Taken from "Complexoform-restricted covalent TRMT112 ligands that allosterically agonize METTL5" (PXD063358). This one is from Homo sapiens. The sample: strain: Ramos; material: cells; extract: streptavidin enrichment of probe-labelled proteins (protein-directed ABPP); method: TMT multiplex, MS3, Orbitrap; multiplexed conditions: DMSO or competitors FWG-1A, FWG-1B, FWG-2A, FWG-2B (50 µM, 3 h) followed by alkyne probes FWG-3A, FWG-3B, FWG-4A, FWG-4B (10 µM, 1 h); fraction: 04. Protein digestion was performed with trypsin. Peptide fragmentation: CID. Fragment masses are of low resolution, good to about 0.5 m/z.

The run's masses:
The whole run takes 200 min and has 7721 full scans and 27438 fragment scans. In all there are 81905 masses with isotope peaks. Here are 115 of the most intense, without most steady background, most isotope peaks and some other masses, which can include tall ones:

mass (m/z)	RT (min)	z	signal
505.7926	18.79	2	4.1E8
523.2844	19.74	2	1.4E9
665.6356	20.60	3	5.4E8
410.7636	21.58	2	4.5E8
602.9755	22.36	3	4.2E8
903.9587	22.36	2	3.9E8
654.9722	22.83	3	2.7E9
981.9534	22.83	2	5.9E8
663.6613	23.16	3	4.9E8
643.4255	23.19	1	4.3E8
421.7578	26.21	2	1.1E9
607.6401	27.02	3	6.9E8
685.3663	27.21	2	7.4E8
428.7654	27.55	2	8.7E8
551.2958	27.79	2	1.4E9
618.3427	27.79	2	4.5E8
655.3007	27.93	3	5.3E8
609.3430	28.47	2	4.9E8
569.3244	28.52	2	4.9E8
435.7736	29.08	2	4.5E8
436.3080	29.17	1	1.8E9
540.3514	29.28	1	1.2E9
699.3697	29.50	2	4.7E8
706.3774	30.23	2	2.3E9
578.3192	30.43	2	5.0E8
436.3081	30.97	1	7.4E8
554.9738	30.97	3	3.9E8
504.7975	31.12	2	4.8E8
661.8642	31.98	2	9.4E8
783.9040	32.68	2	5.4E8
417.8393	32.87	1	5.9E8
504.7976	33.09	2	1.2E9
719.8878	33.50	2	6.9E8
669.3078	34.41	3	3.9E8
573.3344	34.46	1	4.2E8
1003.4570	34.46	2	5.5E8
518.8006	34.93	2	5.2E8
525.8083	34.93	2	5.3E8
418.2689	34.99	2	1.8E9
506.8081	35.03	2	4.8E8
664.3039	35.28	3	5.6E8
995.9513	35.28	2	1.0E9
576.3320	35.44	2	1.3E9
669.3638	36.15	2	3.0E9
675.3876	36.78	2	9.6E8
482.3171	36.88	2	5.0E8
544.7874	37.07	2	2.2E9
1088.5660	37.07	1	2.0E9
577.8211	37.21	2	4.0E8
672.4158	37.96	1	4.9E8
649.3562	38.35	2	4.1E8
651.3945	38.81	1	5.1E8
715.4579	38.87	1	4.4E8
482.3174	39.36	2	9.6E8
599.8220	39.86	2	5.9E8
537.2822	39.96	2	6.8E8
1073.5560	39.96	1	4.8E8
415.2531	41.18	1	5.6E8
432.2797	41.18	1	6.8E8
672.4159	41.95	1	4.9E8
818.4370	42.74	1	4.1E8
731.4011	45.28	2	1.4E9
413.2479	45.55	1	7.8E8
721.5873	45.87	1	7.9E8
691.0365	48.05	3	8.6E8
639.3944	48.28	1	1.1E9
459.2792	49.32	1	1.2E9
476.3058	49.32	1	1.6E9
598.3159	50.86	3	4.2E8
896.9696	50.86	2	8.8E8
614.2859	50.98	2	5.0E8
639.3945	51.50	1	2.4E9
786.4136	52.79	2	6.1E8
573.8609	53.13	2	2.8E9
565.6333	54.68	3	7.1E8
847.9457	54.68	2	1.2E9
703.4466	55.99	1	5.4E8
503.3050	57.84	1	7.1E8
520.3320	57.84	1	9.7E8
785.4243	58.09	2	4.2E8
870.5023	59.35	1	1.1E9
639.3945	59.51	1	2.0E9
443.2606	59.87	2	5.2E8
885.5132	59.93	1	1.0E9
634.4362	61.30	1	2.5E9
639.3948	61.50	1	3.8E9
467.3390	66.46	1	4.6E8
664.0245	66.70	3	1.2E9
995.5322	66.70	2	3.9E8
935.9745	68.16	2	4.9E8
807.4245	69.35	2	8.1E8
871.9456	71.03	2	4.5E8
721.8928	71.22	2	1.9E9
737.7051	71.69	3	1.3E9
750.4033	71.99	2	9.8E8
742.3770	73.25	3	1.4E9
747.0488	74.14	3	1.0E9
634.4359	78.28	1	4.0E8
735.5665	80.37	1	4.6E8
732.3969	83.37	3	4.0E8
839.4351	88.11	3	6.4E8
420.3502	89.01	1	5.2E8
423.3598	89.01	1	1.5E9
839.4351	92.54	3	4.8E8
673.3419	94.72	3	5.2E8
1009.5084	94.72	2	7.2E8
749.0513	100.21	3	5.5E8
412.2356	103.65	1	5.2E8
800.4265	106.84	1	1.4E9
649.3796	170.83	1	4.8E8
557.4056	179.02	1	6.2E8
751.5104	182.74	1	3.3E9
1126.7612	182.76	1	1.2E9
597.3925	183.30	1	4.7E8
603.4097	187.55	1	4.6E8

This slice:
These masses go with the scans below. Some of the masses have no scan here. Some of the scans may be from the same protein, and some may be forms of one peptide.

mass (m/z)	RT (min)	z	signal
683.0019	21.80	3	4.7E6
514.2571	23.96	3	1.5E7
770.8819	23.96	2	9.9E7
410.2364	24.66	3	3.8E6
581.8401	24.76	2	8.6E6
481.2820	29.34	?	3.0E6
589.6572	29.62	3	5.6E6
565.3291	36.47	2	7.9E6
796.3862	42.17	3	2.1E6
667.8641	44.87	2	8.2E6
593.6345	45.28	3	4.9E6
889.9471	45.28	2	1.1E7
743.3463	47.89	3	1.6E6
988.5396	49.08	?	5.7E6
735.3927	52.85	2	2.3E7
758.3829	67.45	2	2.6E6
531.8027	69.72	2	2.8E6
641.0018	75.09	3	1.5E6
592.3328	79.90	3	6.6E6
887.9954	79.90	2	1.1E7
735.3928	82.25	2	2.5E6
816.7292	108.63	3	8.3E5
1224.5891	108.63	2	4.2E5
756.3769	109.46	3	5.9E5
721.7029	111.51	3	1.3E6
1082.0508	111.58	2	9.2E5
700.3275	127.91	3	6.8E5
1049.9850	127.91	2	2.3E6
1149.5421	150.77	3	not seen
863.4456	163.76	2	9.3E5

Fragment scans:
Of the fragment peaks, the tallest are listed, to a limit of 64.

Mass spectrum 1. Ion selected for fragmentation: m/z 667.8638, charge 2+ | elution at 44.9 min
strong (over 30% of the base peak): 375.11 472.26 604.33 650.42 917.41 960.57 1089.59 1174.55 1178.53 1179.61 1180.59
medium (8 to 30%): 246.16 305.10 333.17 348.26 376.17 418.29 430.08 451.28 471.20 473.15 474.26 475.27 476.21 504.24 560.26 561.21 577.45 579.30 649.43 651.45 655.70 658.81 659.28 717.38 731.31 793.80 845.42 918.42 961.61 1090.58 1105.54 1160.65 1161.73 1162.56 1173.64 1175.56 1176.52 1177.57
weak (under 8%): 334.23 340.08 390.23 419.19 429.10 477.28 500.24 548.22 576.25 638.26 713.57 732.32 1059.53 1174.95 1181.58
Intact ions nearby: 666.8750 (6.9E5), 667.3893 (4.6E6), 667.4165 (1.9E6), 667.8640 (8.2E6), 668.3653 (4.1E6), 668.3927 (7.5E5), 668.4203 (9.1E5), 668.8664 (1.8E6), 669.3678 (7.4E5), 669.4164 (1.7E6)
Fragment assignments:
960.57	b6
1089.59	b7
917.41	y8
375.11	y3
604.33	b3
246.16	y2
731.31	y6
658.81	parent-H2O^2
1160.65	b8
845.42	b5
475.27	b2
418.29	b1
961.61	b6+i
717.38	b4
918.42	y8+i
376.17	y3+i
1090.58	b7+i
1161.73	b8+i
419.19	b1+i
390.23	a1
576.25	a3
732.32	y6+i
Proposed peptides:
#1 (tmtpro)-LGELQDEAR | secure, 99%
Source protein: TIR domain-containing adapter molecule 1 (TICAM1, Q8IUC6)

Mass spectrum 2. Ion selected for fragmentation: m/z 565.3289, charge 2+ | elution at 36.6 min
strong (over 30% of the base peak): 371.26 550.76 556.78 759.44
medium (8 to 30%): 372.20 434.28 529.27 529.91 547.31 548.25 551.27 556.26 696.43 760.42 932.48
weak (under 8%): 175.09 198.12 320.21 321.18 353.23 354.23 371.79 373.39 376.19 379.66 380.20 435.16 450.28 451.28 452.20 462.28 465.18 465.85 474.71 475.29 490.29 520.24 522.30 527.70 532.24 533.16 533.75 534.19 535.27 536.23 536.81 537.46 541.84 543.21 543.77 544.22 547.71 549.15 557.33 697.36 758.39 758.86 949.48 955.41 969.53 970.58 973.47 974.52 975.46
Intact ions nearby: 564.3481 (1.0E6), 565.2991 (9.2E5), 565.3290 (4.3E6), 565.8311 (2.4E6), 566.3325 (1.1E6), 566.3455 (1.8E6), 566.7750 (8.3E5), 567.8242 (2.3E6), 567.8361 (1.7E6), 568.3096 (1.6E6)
Fragment assignments:
759.44	b4
371.26	y3
556.78	parent-H2O^2
529.27	b2-H2O
760.42	b4+i
434.28	b1
547.31	b2
696.43	y6
175.09	y1
354.23	y3-NH3
353.23	y3-H2O
435.16	b1+i
697.36	y6+i
Proposed peptides:
#1 (tmtpro)-ELPDPVR | favoured, 75%
Source protein: Transmembrane protein 17 (TMEM17, Q86X19), if the peptide is right

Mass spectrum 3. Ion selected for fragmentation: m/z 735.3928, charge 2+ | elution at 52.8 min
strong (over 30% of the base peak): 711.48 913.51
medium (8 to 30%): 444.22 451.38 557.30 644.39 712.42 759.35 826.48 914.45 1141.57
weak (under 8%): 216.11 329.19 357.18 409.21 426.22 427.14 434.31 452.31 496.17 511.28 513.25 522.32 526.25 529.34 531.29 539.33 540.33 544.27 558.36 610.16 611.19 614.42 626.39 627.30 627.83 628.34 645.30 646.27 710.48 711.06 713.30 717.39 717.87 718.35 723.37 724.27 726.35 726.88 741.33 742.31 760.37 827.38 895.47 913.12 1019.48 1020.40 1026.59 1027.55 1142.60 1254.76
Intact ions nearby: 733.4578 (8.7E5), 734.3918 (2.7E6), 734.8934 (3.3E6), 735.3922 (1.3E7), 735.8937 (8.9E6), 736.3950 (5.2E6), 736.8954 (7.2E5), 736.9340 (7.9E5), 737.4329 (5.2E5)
Fragment assignments:
711.48	y3
913.51	y5
759.35	b7
557.30	b5
826.48	y4
712.42	y3+i
914.45	y5+i
451.38	y1
644.39	b6
444.22	b4
1141.57	y7
1019.48	b9
627.83	y8^2
1026.59	y6
539.33	b5-H2O
434.31	y1-NH3
726.35	parent-H2O^2
741.33	b7-H2O
760.37	b7+i
426.22	b4-H2O
529.34	a5
827.38	y4+i
626.39	b6-H2O
614.42	y2
329.19	b3
558.36	b5+i
1254.76	y8
1142.60	y7+i
1027.55	y6+i
645.30	b6+i
1020.40	b9+i
452.31	y1+i
Proposed peptides:
#1 SQLDISDPYK(tmtpro) | secure, 99%
Source protein: Interferon regulatory factor 4 (IRF4, Q15306)

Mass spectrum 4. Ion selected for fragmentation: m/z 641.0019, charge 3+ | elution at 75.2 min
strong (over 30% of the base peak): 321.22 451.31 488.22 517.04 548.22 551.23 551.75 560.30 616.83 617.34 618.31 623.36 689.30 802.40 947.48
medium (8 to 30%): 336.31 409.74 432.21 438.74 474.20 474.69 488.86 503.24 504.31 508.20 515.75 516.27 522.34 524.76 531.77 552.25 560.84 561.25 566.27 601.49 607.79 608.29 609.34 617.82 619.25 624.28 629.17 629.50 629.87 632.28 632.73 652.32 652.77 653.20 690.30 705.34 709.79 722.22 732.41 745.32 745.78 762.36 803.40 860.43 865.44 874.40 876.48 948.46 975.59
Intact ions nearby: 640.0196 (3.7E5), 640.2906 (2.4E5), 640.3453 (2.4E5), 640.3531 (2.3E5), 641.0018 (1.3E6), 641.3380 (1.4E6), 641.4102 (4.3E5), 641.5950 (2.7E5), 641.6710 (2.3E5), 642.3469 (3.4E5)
Fragment assignments:
617.34	b9^2
618.31	y5
488.22	y9^2
689.30	y6
560.30	b8^2
947.48	b6
802.40	y7
619.25	y5+i
504.31	b2
803.40	y7+i
690.30	y6+i
705.34	b4
432.21	y3
652.32	b10^2
948.46	b6+i
745.32	b12^2 or y14^2
503.24	y4
524.76	b7^2
709.79	b11^2 or y13^2
Proposed peptides:
#1 (tmtpro)-QASNLETAIADAEQR | secure, 99%
Source protein: Keratin, type II cytoskeletal 71 (KRT71, Q3SY84) (or a close relative), a common contaminant

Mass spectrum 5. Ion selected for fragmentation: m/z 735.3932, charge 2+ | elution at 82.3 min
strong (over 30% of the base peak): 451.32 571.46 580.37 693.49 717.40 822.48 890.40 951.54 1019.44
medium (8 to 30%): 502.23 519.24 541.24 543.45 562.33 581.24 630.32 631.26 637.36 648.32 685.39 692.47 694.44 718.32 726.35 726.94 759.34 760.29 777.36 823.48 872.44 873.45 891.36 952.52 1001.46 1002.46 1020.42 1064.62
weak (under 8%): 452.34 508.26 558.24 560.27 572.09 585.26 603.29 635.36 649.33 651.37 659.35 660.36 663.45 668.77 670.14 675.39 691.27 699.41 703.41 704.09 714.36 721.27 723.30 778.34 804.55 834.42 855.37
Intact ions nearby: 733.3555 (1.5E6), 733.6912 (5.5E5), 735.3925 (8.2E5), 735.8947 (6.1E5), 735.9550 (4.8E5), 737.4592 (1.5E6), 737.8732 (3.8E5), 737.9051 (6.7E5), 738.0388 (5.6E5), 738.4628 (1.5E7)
Fragment assignments:
580.37	y2
451.32	y1
822.48	y4
693.49	y3
951.54	y5
1019.44	b9
890.40	b8
726.35	parent-H2O^2
648.32	b6
873.45	b8-NH3
1001.46	b9-H2O
777.36	b7
760.29	b7-NH3
581.24	y2+i
872.44	b8-H2O
502.23	b5-NH3
631.26	b6-NH3
519.24	b5
823.48	y4+i
694.44	y3+i
759.34	b7-H2O
1020.42	b9+i
952.52	y5+i
630.32	b6-H2O
891.36	b8+i
1064.62	y6
562.33	y2-H2O
675.39	y3-H2O
804.55	y4-H2O
452.34	y1+i
649.33	b6+i
663.45	y8^2
778.34	b7+i
Proposed peptides:
#1 SGFNLEELEK(tmtpro) | secure, 99%
Source protein: Guanine nucleotide-binding protein-like 3 (GNL3, Q9BVP2)

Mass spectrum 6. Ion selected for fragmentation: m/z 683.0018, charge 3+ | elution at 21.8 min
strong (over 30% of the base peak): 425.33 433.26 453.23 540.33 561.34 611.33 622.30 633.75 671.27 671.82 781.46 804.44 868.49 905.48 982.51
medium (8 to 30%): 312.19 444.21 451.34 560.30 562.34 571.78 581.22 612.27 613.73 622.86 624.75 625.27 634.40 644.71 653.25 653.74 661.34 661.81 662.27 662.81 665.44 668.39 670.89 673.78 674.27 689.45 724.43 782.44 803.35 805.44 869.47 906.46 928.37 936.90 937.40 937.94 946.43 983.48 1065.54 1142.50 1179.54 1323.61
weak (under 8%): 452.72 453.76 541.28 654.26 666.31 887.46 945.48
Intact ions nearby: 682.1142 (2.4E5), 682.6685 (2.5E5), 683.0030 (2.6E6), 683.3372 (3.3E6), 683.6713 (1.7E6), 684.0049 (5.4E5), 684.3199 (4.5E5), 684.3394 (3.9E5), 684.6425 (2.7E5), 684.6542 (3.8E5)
Fragment assignments:
611.33	y5
781.46	y7
804.44	b4
633.75	b8^2
905.48	b5
868.49	y8 or b13^2
540.33	y4
425.33	y3
561.34	b2
622.30	y11^2
433.26	b1
982.51	y9
453.23	b5^2 or y12^3
612.27	y5+i
689.45	b3
782.44	y7+i
724.43	y6
936.90	b14^2
1065.54	b6
662.27	b9^2
312.19	y2
983.48	y9+i
805.44	b4+i
670.89	y12-H2O^2
906.46	b5+i
1142.50	y10
661.34	a3
1179.54	b7
571.78	y10^2
1323.61	b9
562.34	b2+i
887.46	b5-H2O
541.28	y4+i
Proposed peptides:
#1 (tmtpro)-QQQDTC(cam)NSGIADIHR | secure, 99%
Source protein: Protein TASOR (TASOR, Q9UK61)

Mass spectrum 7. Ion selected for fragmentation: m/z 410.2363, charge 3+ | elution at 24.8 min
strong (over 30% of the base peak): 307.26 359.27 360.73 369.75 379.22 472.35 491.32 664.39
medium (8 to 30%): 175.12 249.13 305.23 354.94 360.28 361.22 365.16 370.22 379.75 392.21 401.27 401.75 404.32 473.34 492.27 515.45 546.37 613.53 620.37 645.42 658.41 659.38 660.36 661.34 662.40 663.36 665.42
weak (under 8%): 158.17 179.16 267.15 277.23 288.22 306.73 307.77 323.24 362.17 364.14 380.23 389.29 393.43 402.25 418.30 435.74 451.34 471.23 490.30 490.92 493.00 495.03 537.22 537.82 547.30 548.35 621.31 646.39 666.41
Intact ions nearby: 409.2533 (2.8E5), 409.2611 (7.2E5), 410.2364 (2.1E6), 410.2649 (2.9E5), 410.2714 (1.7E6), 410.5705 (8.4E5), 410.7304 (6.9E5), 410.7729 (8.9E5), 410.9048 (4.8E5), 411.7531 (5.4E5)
Fragment assignments:
491.32	b2
369.75	y6^2
472.35	y4
359.27	y3
379.22	b4^2
620.37	b3
305.23	y5^2
175.12	y1
404.32	parent-H2O^3
492.27	b2+i
360.28	y3+i
435.74	b5^2
288.22	y2
621.31	b3+i
Proposed peptides:
#1 (tmtpro)-ADEHIALR | secure, 99%
Source protein: TIR domain-containing adapter molecule 1 (TICAM1, Q8IUC6)

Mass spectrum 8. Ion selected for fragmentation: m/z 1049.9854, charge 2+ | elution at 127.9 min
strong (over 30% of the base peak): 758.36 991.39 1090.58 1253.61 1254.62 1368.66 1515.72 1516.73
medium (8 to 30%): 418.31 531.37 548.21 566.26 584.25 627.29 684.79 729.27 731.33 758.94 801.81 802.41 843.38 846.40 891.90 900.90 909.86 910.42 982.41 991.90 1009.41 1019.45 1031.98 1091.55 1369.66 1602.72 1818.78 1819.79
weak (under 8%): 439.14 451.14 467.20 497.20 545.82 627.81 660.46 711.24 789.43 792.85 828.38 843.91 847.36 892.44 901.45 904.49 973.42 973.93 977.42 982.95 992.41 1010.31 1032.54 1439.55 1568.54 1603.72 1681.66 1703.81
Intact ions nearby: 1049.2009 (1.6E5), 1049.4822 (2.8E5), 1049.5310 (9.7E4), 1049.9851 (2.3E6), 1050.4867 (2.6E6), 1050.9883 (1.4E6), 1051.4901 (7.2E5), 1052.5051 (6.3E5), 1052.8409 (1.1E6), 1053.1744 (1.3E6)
Fragment assignments:
1253.61	b8
1515.72	b10
1090.58	b7
1368.66	b9
1516.73	b10+i
1254.62	b8+i
846.40	y7
1009.41	y8
1818.78	b13
566.26	y5-H2O
1602.72	b11
584.25	y5
531.37	b2
418.31	b1
1819.79	b13+i
1369.66	b9+i
1091.55	b7+i
1019.45	b6
731.33	y6
789.43	b4
660.46	b3
1681.66	y14
1603.72	b11+i
904.49	b5
828.38	y7-H2O
1010.31	y8+i
1568.54	y13
1703.81	b12
847.36	y7+i
497.20	y4
1439.55	y12
Proposed peptides:
#1 (tmtpro)-IIEEDDAYDFSTDYV | secure, 99%
Source protein: Guanine nucleotide-binding protein-like 3 (GNL3, Q9BVP2)

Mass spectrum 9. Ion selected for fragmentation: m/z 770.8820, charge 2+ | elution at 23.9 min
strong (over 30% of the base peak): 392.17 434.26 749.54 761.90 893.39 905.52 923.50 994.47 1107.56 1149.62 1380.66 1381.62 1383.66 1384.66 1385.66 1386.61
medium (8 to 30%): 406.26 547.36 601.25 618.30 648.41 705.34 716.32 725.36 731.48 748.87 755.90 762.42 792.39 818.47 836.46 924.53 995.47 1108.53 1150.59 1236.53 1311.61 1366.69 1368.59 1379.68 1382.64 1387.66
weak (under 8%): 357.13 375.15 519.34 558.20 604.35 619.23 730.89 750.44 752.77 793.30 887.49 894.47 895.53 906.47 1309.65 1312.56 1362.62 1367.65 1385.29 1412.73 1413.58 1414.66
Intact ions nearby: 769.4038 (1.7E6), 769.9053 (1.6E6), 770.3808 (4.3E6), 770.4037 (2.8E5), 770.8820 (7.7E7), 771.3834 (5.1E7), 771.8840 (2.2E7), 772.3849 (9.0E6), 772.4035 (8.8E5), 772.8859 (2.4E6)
Fragment assignments:
1107.56	y10
1149.62	b8
434.26	b1
392.17	y3
994.47	y9
761.90	parent-H2O^2
923.50	b6
749.54	b4
893.39	y8
905.52	b6-H2O
547.36	b2
618.30	y5
1108.53	y10+i
648.41	b3
705.34	y6
792.39	y7
836.46	b5
995.47	y9+i
601.25	y5-NH3
1150.59	b8+i
1366.69	b10
818.47	b5-H2O
406.26	a1
731.48	b4-H2O
924.53	b6+i
1367.65	b10+i
894.47	y8+i
906.47	b6-H2O+i
750.44	b4+i
519.34	a2
793.30	y7+i
375.15	y3-NH3
619.23	y5+i
Proposed peptides:
#1 (tmtpro)-ELTTSSPEGC(cam)R | secure, 99%
Source protein: Interferon regulatory factor 4 (IRF4, Q15306)

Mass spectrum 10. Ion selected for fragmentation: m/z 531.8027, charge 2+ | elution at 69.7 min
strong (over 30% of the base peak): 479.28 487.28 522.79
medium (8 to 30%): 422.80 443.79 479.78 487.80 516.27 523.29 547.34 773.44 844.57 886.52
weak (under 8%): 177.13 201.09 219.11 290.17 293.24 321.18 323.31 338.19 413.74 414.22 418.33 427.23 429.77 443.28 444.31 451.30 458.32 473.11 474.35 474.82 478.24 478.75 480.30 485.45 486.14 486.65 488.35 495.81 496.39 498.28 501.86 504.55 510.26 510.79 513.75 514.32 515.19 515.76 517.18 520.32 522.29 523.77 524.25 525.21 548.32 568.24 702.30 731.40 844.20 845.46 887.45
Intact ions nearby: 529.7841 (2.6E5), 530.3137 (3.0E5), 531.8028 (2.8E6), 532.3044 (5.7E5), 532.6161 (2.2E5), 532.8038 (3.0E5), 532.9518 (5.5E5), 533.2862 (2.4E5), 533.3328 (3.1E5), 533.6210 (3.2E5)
Fragment assignments: no assignments
Proposed peptides: unassigned

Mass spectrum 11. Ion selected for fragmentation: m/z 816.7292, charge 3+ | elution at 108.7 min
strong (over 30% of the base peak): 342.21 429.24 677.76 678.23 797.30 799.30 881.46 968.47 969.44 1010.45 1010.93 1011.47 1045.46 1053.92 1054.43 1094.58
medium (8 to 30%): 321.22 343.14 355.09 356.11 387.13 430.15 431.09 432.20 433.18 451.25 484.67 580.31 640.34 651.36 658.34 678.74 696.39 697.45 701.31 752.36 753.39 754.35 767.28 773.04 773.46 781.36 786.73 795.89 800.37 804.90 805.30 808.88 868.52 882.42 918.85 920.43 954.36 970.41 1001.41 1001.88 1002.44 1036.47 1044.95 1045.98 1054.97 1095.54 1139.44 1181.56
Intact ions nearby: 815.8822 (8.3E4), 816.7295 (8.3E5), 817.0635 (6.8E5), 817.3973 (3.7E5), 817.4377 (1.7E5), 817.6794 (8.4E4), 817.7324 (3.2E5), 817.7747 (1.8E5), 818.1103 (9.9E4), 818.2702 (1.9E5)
Fragment assignments:
968.47	b7
1010.93	b18^2
429.24	y4
881.46	b6
1054.43	b19^2
342.21	y3
677.76	b11^2
969.44	b7+i
1094.58	y11
1044.95	b19-H2O^2
882.42	b6+i
1095.54	y11+i
433.18	b2
430.15	y4+i
753.39	y8
651.36	b4
696.39	y7
580.31	b3
754.35	y8+i
1001.41	b18-H2O^2
752.36	b5
1181.56	y12
868.52	y9
Proposed peptides:
#1 (tmtpro)-AGM(ox)ATESPSDSPEDGPGLSPLL | secure, 99%
Source protein: Mitochondrial tRNA-specific 2-thiouridylase 1 (TRMU, O75648)

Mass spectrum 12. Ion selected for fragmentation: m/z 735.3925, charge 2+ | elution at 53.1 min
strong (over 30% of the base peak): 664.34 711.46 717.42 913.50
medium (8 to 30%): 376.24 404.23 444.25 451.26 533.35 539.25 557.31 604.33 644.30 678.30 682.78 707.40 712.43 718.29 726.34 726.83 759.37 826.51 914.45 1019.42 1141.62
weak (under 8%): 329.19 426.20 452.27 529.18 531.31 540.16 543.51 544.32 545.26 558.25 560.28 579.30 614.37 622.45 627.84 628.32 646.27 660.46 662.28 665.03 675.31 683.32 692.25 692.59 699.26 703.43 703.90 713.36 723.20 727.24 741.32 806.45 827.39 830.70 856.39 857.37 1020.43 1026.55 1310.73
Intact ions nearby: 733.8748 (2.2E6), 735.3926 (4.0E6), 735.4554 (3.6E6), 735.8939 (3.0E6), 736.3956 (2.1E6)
Same precursor as scan 3 and at about the same time. Recurring here: scan 3's y1, y2, y3, y4, y5, y6, y7 and y8^2.
Fragment assignments:
711.46	y3
913.50	y5
557.31	b5
826.51	y4
759.37	b7
712.43	y3+i
451.26	y1
726.34	parent-H2O^2
644.30	b6
914.45	y5+i
1141.62	y7
444.25	b4
1019.42	b9
539.25	b5-H2O
1026.55	y6
627.84	y8^2
614.37	y2
741.32	b7-H2O
452.27	y1+i
329.19	b3
827.39	y4+i
426.20	b4-H2O
558.25	b5+i
1020.43	b9+i
856.39	b8
Proposed peptides:
#1 SQLDISDPYK(tmtpro) | secure, 99%
Source protein: Interferon regulatory factor 4 (IRF4, Q15306)

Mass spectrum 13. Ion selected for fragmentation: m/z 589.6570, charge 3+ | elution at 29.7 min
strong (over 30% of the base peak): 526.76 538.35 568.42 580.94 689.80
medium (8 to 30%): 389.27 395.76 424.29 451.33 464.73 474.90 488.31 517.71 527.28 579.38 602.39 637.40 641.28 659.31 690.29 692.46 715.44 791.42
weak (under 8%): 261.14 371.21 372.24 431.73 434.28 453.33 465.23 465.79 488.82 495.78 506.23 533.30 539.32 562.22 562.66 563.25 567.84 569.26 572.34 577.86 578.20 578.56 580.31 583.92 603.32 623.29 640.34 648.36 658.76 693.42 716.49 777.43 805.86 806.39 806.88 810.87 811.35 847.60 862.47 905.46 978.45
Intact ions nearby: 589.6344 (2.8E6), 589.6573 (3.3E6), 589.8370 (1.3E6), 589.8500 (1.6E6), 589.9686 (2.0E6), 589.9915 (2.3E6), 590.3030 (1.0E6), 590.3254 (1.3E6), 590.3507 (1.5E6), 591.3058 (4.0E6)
Fragment assignments:
538.35	b6^2
451.33	y1
464.73	b5^2
579.38	y2
692.46	y3
659.31	b8^2
791.42	b4
563.25	b2
580.31	y2+i
693.42	y3+i
488.82	y5^2
Proposed peptides:
#1 (tmtpro)-EEVEHM(ox)IQK(tmtpro) | secure, 99%
Source protein: Zinc finger protein 346 (ZNF346, Q9UL40)

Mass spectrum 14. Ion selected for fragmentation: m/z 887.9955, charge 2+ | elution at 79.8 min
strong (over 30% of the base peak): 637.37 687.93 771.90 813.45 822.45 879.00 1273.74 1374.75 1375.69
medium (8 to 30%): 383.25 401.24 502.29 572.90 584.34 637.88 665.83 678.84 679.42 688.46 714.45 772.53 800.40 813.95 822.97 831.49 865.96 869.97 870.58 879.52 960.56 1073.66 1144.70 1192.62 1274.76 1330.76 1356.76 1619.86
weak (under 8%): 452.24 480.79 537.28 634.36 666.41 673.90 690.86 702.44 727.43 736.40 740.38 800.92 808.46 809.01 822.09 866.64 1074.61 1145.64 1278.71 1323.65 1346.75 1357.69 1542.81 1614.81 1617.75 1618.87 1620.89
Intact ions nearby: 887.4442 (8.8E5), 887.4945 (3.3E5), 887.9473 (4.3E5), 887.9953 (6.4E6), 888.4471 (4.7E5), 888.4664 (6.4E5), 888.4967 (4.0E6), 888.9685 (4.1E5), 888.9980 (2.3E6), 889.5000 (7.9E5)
Fragment assignments:
1374.75	b9
687.93	b9^2
822.45	b12^2
771.90	b11^2
1273.74	b8
637.37	b8^2
879.00	parent-H2O^2
813.45	b4-H2O
1375.69	b9+i
1073.66	b6
401.24	y4
1144.70	b7
831.49	b4
1356.76	b9-H2O
960.56	b5
1274.76	b8+i
383.25	y4-H2O
502.29	y5
572.90	b7^2
736.40	b10^2
1145.64	b7+i
1074.61	b6+i
1346.75	a9
1542.81	b11
Proposed peptides:
#1 (tmtpro)-QRLEEIAETPATI | secure, 98%
Source protein: Ras association domain-containing protein 2 (RASSF2, P50749)

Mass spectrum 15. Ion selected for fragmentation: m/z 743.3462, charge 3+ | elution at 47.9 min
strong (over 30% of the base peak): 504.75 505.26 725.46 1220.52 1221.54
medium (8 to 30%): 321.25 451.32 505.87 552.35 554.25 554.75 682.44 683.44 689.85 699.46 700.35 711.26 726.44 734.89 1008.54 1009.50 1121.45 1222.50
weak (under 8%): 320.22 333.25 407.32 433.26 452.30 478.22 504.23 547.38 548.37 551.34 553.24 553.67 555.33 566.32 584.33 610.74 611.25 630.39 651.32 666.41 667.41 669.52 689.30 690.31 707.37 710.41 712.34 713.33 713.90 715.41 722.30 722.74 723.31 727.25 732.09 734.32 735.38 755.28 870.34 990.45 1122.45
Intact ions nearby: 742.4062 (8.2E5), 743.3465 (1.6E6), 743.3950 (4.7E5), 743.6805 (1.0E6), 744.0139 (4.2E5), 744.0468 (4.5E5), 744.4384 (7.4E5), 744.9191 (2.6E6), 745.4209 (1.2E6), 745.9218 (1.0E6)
Fragment assignments:
504.75	b8^2
1220.52	b10
554.25	y7^2
451.32	y1
1008.54	y6
552.35	b9-H2O^2
1009.50	y6+i
1121.45	b9
1122.45	b9+i
548.37	y2-H2O
566.32	y2
452.30	y1+i
Proposed peptides:
#1 (ac)-M(ox)DYSHQTSLVPC(cam)GQDK(tmtpro) | probable, 90%
Source protein: Ras association domain-containing protein 2 (RASSF2, P50749)

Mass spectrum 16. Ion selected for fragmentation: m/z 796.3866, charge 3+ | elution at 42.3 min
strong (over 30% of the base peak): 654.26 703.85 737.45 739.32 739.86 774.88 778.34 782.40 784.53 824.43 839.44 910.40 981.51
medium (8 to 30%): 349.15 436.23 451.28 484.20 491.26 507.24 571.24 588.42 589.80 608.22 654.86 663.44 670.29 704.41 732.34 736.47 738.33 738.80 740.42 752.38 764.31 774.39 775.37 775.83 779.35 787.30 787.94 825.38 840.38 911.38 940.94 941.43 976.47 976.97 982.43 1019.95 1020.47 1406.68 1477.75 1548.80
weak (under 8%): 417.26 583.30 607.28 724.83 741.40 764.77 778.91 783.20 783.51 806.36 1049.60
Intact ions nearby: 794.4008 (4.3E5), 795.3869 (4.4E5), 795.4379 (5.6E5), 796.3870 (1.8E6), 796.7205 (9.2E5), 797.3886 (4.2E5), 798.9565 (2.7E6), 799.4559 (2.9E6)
Fragment assignments:
839.44	y8
737.45	b4
739.32	b11^2
824.43	b5
703.85	b10^2
774.88	b12^2
910.40	y9
654.26	y6
981.51	y10
782.40	y7
940.94	b15^2
507.24	y5
840.38	y8+i
436.23	y4
349.15	y3
1019.95	b17^2
982.43	y10+i
738.33	b4+i
976.97	b16^2
825.38	b5+i
911.38	y9+i
491.26	y10^2
1548.80	b12
1406.68	b10
764.31	y7-H2O
589.80	b8^2
1477.75	b11
670.29	y13^2
1049.60	b7
806.36	b5-H2O
724.83	y14-H2O^2
607.28	b3-NH3
783.20	y7+i
Proposed peptides:
#1 (tmtpro)-AM(ox)TLSPQEEVAAGQM(ox)ASSSR | secure, 99%
Source protein: Transforming acidic coiled-coil-containing protein 3 (TACC3, Q9Y6A5)

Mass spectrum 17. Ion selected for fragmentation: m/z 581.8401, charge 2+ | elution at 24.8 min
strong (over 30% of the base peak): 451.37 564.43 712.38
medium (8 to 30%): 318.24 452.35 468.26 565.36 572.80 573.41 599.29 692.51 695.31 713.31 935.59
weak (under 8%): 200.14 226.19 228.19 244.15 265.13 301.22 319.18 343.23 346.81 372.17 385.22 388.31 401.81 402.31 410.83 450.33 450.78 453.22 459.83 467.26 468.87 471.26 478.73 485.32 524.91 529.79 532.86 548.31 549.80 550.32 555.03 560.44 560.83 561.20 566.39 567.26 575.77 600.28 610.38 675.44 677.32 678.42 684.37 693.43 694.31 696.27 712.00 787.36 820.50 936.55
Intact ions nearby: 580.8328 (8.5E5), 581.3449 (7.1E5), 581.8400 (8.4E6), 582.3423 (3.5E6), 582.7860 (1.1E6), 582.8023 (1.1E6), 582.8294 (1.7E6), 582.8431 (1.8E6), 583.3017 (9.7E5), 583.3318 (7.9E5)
Fragment assignments:
451.37	y1
564.43	y2
712.38	b6
692.51	y3
599.29	b5
935.59	y5
468.26	y5^2
565.36	y2+i
695.31	b6-NH3
572.80	parent-H2O^2
452.35	y1+i
713.31	b6+i
471.26	b4
228.19	b2
200.14	a2
820.50	y4
693.43	y3+i
936.55	y5+i
410.83	y4^2
524.91	y6^2
343.23	b3
600.28	b5+i
696.27	b6-NH3+i
684.37	a6
675.44	y3-NH3
Proposed peptides:
#1 NIDQQIK(tmtpro) | secure, 99%
Source protein: Pre-mRNA-splicing factor 38B (PRPF38B, Q5VTL8)

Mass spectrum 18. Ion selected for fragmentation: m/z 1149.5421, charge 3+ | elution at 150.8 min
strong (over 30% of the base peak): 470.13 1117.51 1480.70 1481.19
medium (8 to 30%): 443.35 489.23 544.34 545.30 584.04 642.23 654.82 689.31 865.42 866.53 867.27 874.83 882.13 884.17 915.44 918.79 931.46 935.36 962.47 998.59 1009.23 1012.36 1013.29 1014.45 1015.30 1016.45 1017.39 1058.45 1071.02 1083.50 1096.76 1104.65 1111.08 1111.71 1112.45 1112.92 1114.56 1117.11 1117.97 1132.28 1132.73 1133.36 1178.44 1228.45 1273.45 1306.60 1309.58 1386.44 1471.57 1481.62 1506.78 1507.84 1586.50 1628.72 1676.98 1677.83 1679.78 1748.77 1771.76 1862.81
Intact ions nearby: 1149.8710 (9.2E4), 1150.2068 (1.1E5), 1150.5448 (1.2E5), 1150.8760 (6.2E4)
Fragment assignments:
470.13	y3
1480.70	b25-H2O^2
1117.11	parent-H3PO4^3
1014.45	b7 or y9-H3PO4
642.23	y5
1506.78	b11
931.46	b15^2
489.23	b2
544.34	y5-H3PO4
867.27	y7-NH3
1676.98	b13
865.42	b14-H2O^2
1013.29	y8
1071.02	y19^2
915.44	y8-H3PO4
874.83	b14^2
1471.57	y12
1112.45	y9
1586.50	y13
1306.60	b9
1507.84	b11+i
884.17	y7
Proposed peptides:
#1 (tmtpro)-AIPELDAYEAEGLALDDEDVEELTAS(ph)QR | favoured, 75%
#2 (tmtpro)-AIPELDAYEAEGLALDDEDVEELT(ph)ASQR | outside chance, 15%
Same sequence; the site is what is uncertain.
Source protein: DNA replication licensing factor MCM2 (MCM2, P49736)

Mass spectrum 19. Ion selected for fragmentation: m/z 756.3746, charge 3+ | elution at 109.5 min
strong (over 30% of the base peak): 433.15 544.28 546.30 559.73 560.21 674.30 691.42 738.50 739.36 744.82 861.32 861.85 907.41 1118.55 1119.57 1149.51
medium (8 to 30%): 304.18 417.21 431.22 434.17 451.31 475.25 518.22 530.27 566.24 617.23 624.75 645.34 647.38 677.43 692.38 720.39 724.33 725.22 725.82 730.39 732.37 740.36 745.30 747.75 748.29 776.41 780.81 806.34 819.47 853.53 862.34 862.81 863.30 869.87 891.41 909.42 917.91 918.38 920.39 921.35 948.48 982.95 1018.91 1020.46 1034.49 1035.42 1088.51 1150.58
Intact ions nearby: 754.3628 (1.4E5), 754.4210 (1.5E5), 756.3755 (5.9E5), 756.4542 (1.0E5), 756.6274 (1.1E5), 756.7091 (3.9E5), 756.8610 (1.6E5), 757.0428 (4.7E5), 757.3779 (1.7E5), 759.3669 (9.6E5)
Fragment assignments:
861.85	b14^2
1149.51	b9
433.15	y3
1118.55	y9
560.21	y9^2
546.30	y4
1150.58	b9+i
434.17	y3+i
645.34	y5
917.91	b15^2
475.25	b2
617.23	y10^2
1035.42	b8
747.75	b12^2
647.38	b4
304.18	y2
891.41	b6
776.41	b5
948.48	b7
Proposed peptides:
#1 (tmtpro)-GLGDEDGSNPFTQVLEER | secure, 98%
Source protein: NEDD4-binding protein 3 (N4BP3, O15049)

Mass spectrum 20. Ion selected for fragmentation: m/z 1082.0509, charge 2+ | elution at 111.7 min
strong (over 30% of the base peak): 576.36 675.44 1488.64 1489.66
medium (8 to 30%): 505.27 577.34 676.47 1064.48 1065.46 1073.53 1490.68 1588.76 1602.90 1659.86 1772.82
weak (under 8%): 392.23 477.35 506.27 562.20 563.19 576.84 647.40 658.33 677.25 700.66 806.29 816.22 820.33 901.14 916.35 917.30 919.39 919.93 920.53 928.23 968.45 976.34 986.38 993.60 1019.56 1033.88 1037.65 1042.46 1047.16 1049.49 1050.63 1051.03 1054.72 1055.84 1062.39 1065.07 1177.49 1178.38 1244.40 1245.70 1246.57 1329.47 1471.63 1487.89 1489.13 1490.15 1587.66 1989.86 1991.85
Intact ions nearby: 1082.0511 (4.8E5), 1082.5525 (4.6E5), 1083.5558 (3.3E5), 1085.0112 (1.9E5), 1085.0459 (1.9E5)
Fragment assignments:
675.44	b4
576.36	b3
1488.64	y12
676.47	b4+i
505.27	b2
562.20	y4
919.39	y7
392.23	b1
677.25	y5
647.40	a4
477.35	a2
1587.66	y13
1471.63	y12-NH3
506.27	b2+i
1177.49	y9
1178.38	y9+i
806.29	y6
Proposed peptides:
#1 (tmtpro)-SLAVPTIEELEDEEER | secure, 99%
Source protein: U3 small nucleolar RNA-associated protein 14 homolog A (UTP14A, Q9BVJ6)

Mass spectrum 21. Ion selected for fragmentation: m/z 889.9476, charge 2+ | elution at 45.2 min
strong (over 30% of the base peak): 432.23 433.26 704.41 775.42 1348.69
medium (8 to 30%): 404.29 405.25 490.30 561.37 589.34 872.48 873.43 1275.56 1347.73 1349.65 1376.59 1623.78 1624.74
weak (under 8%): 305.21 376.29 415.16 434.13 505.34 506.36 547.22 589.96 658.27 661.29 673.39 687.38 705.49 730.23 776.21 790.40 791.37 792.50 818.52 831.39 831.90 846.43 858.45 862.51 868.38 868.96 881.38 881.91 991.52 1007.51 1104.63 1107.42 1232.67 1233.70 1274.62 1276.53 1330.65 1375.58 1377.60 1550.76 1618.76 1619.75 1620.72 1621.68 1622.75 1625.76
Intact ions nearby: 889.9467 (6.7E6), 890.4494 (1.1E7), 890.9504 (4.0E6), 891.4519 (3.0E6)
Fragment assignments:
432.23	y3
589.34	y10^2
1347.73	b10
872.48	y7-H2O or b6-NH3
404.29	b1
505.34	b2
1274.62	y11
1375.58	y12
547.22	y4
1232.67	b9
376.29	a1
658.27	y5-H2O
415.16	y3-NH3
1330.65	b10-NH3
673.39	b4
Proposed peptides:
#1 (tmtpro)-VTPASETLEDPC(cam)R | secure, 99%
Source protein: Transforming acidic coiled-coil-containing protein 3 (TACC3, Q9Y6A5)

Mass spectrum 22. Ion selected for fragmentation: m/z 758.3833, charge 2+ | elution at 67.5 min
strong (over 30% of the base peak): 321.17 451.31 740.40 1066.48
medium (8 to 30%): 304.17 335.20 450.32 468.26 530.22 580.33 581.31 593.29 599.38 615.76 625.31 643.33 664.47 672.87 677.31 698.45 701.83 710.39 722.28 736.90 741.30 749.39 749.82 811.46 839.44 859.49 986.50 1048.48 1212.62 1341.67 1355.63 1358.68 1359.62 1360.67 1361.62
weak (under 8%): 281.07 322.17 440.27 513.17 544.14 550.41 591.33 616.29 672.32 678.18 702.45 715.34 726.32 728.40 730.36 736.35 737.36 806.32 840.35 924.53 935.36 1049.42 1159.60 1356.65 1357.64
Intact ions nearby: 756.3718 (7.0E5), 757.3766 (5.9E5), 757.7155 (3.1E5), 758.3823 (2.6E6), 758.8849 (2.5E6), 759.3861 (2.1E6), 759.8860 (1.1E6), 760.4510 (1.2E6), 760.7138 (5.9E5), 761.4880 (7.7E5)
Fragment assignments:
839.44	b4
677.31	y5
986.50	b5
1212.62	b7
710.39	b3
1048.48	y8
468.26	b1
581.31	b2
304.17	y2
530.22	y4
749.39	parent-H2O^2
1341.67	b8
811.46	a4
806.32	y6
678.18	y5+i
935.36	y7
513.17	y4-NH3
840.35	b4+i
1049.42	y8+i
440.27	a1
Proposed peptides:
#1 (tmtpro)-YLEEFPEER | secure, 99%
Source protein: Inositol-pentakisphosphate 2-kinase (IPPK, Q9H8X2)

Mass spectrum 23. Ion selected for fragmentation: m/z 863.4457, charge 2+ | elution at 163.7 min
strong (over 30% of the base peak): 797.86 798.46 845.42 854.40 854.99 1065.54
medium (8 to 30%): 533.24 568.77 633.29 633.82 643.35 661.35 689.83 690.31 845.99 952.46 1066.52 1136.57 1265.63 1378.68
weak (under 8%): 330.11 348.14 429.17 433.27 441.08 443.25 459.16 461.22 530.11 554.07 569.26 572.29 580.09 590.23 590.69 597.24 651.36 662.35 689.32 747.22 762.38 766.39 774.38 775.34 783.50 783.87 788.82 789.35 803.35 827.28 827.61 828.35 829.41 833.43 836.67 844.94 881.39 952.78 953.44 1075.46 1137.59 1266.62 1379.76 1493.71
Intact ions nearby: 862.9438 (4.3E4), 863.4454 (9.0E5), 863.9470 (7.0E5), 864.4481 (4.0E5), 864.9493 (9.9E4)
Fragment assignments:
854.40	parent-H2O^2
845.42	y8
1065.54	b7
633.29	b3-H2O
1265.63	b9
1136.57	b8
661.35	y6
1066.52	b7+i
952.46	b6
1378.68	b10
643.35	y6-H2O
1266.62	b9+i
1493.71	b11
443.25	y4-H2O
461.22	y4
1137.59	b8+i
590.23	y5
662.35	y6+i
330.11	y3-H2O
1379.76	b10+i
774.38	y7
651.36	b3
572.29	y5-H2O
766.39	b4
881.39	b5
1075.46	y10
433.27	b1
348.14	y3
Proposed peptides:
#1 (tmtpro)-QAFDDAIAELDTL | secure, 99%
Source protein: 14-3-3 protein eta (YWHAH, Q04917)

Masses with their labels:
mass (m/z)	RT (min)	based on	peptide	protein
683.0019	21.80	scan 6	(tmtpro)-QQQDTC(cam)NSGIADIHR	TASOR
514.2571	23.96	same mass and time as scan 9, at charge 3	(tmtpro)-ELTTSSPEGC(cam)R	IRF4
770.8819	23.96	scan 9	(tmtpro)-ELTTSSPEGC(cam)R	IRF4
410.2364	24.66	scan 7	(tmtpro)-ADEHIALR	TICAM1
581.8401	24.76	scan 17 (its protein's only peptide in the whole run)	NIDQQIK(tmtpro)	PRPF38B (rests on one peptide)
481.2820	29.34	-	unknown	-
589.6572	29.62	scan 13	(tmtpro)-EEVEHM(ox)IQK(tmtpro)	ZNF346
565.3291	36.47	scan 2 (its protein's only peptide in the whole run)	(tmtpro)-ELPDPVR (uncertain)	TMEM17, if the peptide is right (rests on one peptide)
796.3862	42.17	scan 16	(tmtpro)-AM(ox)TLSPQEEVAAGQM(ox)ASSSR	TACC3
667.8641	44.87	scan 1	(tmtpro)-LGELQDEAR	TICAM1
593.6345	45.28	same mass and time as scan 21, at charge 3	(tmtpro)-VTPASETLEDPC(cam)R	TACC3
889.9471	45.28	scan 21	(tmtpro)-VTPASETLEDPC(cam)R	TACC3
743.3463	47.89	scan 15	(ac)-M(ox)DYSHQTSLVPC(cam)GQDK(tmtpro)	RASSF2
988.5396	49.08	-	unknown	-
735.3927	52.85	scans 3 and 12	SQLDISDPYK(tmtpro)	IRF4
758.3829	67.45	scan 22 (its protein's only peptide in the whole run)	(tmtpro)-YLEEFPEER	IPPK (rests on one peptide)
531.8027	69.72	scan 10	unknown	-
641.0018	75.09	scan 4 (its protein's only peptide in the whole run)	(tmtpro)-QASNLETAIADAEQR	KRT71 (or a close relative), a contaminant (rests on one peptide)
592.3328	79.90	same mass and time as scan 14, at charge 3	(tmtpro)-QRLEEIAETPATI	RASSF2
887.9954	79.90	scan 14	(tmtpro)-QRLEEIAETPATI	RASSF2
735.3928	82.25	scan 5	SGFNLEELEK(tmtpro)	GNL3
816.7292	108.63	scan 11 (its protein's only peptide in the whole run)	(tmtpro)-AGM(ox)ATESPSDSPEDGPGLSPLL	TRMU (rests on one peptide)
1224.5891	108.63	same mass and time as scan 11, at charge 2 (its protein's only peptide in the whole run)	(tmtpro)-AGM(ox)ATESPSDSPEDGPGLSPLL	TRMU (rests on one peptide)
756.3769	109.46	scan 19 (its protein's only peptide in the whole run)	(tmtpro)-GLGDEDGSNPFTQVLEER	N4BP3 (rests on one peptide)
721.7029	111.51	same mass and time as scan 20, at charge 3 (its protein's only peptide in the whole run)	(tmtpro)-SLAVPTIEELEDEEER	UTP14A (rests on one peptide)
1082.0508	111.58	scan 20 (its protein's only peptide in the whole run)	(tmtpro)-SLAVPTIEELEDEEER	UTP14A (rests on one peptide)
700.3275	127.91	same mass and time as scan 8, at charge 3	(tmtpro)-IIEEDDAYDFSTDYV	GNL3
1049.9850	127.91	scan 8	(tmtpro)-IIEEDDAYDFSTDYV	GNL3
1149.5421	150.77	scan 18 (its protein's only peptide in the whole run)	(tmtpro)-AIPELDAYEAEGLALDDEDVEELTAS(ph)QR (site uncertain)	MCM2 (rests on one peptide)
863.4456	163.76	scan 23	(tmtpro)-QAFDDAIAELDTL	YWHAH

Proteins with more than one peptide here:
- Scans 1 and 7: 2 peptides of TIR domain-containing adapter molecule 1 (TICAM1, Q8IUC6). These scans cover residues 133-141 and 404-411 of its 712 residues.
- Scans 3, 9 and 12: 2 peptides of Interferon regulatory factor 4 (IRF4, Q15306). These scans cover residues 114-123 and 265-275 of its 451 residues.
- Scans 5 and 8: 2 peptides of Guanine nucleotide-binding protein-like 3 (GNL3, Q9BVP2). These scans cover residues 425-434 and 535-549 of its 549 residues.
- Scans 14 and 15: 2 peptides of Ras association domain-containing protein 2 (RASSF2, P50749). These scans cover residues 1-16 and 314-326 of its 326 residues.
- Scans 16 and 21: 2 peptides of Transforming acidic coiled-coil-containing protein 3 (TACC3, Q9Y6A5). These scans cover residues 195-207 and 313-332 of its 838 residues.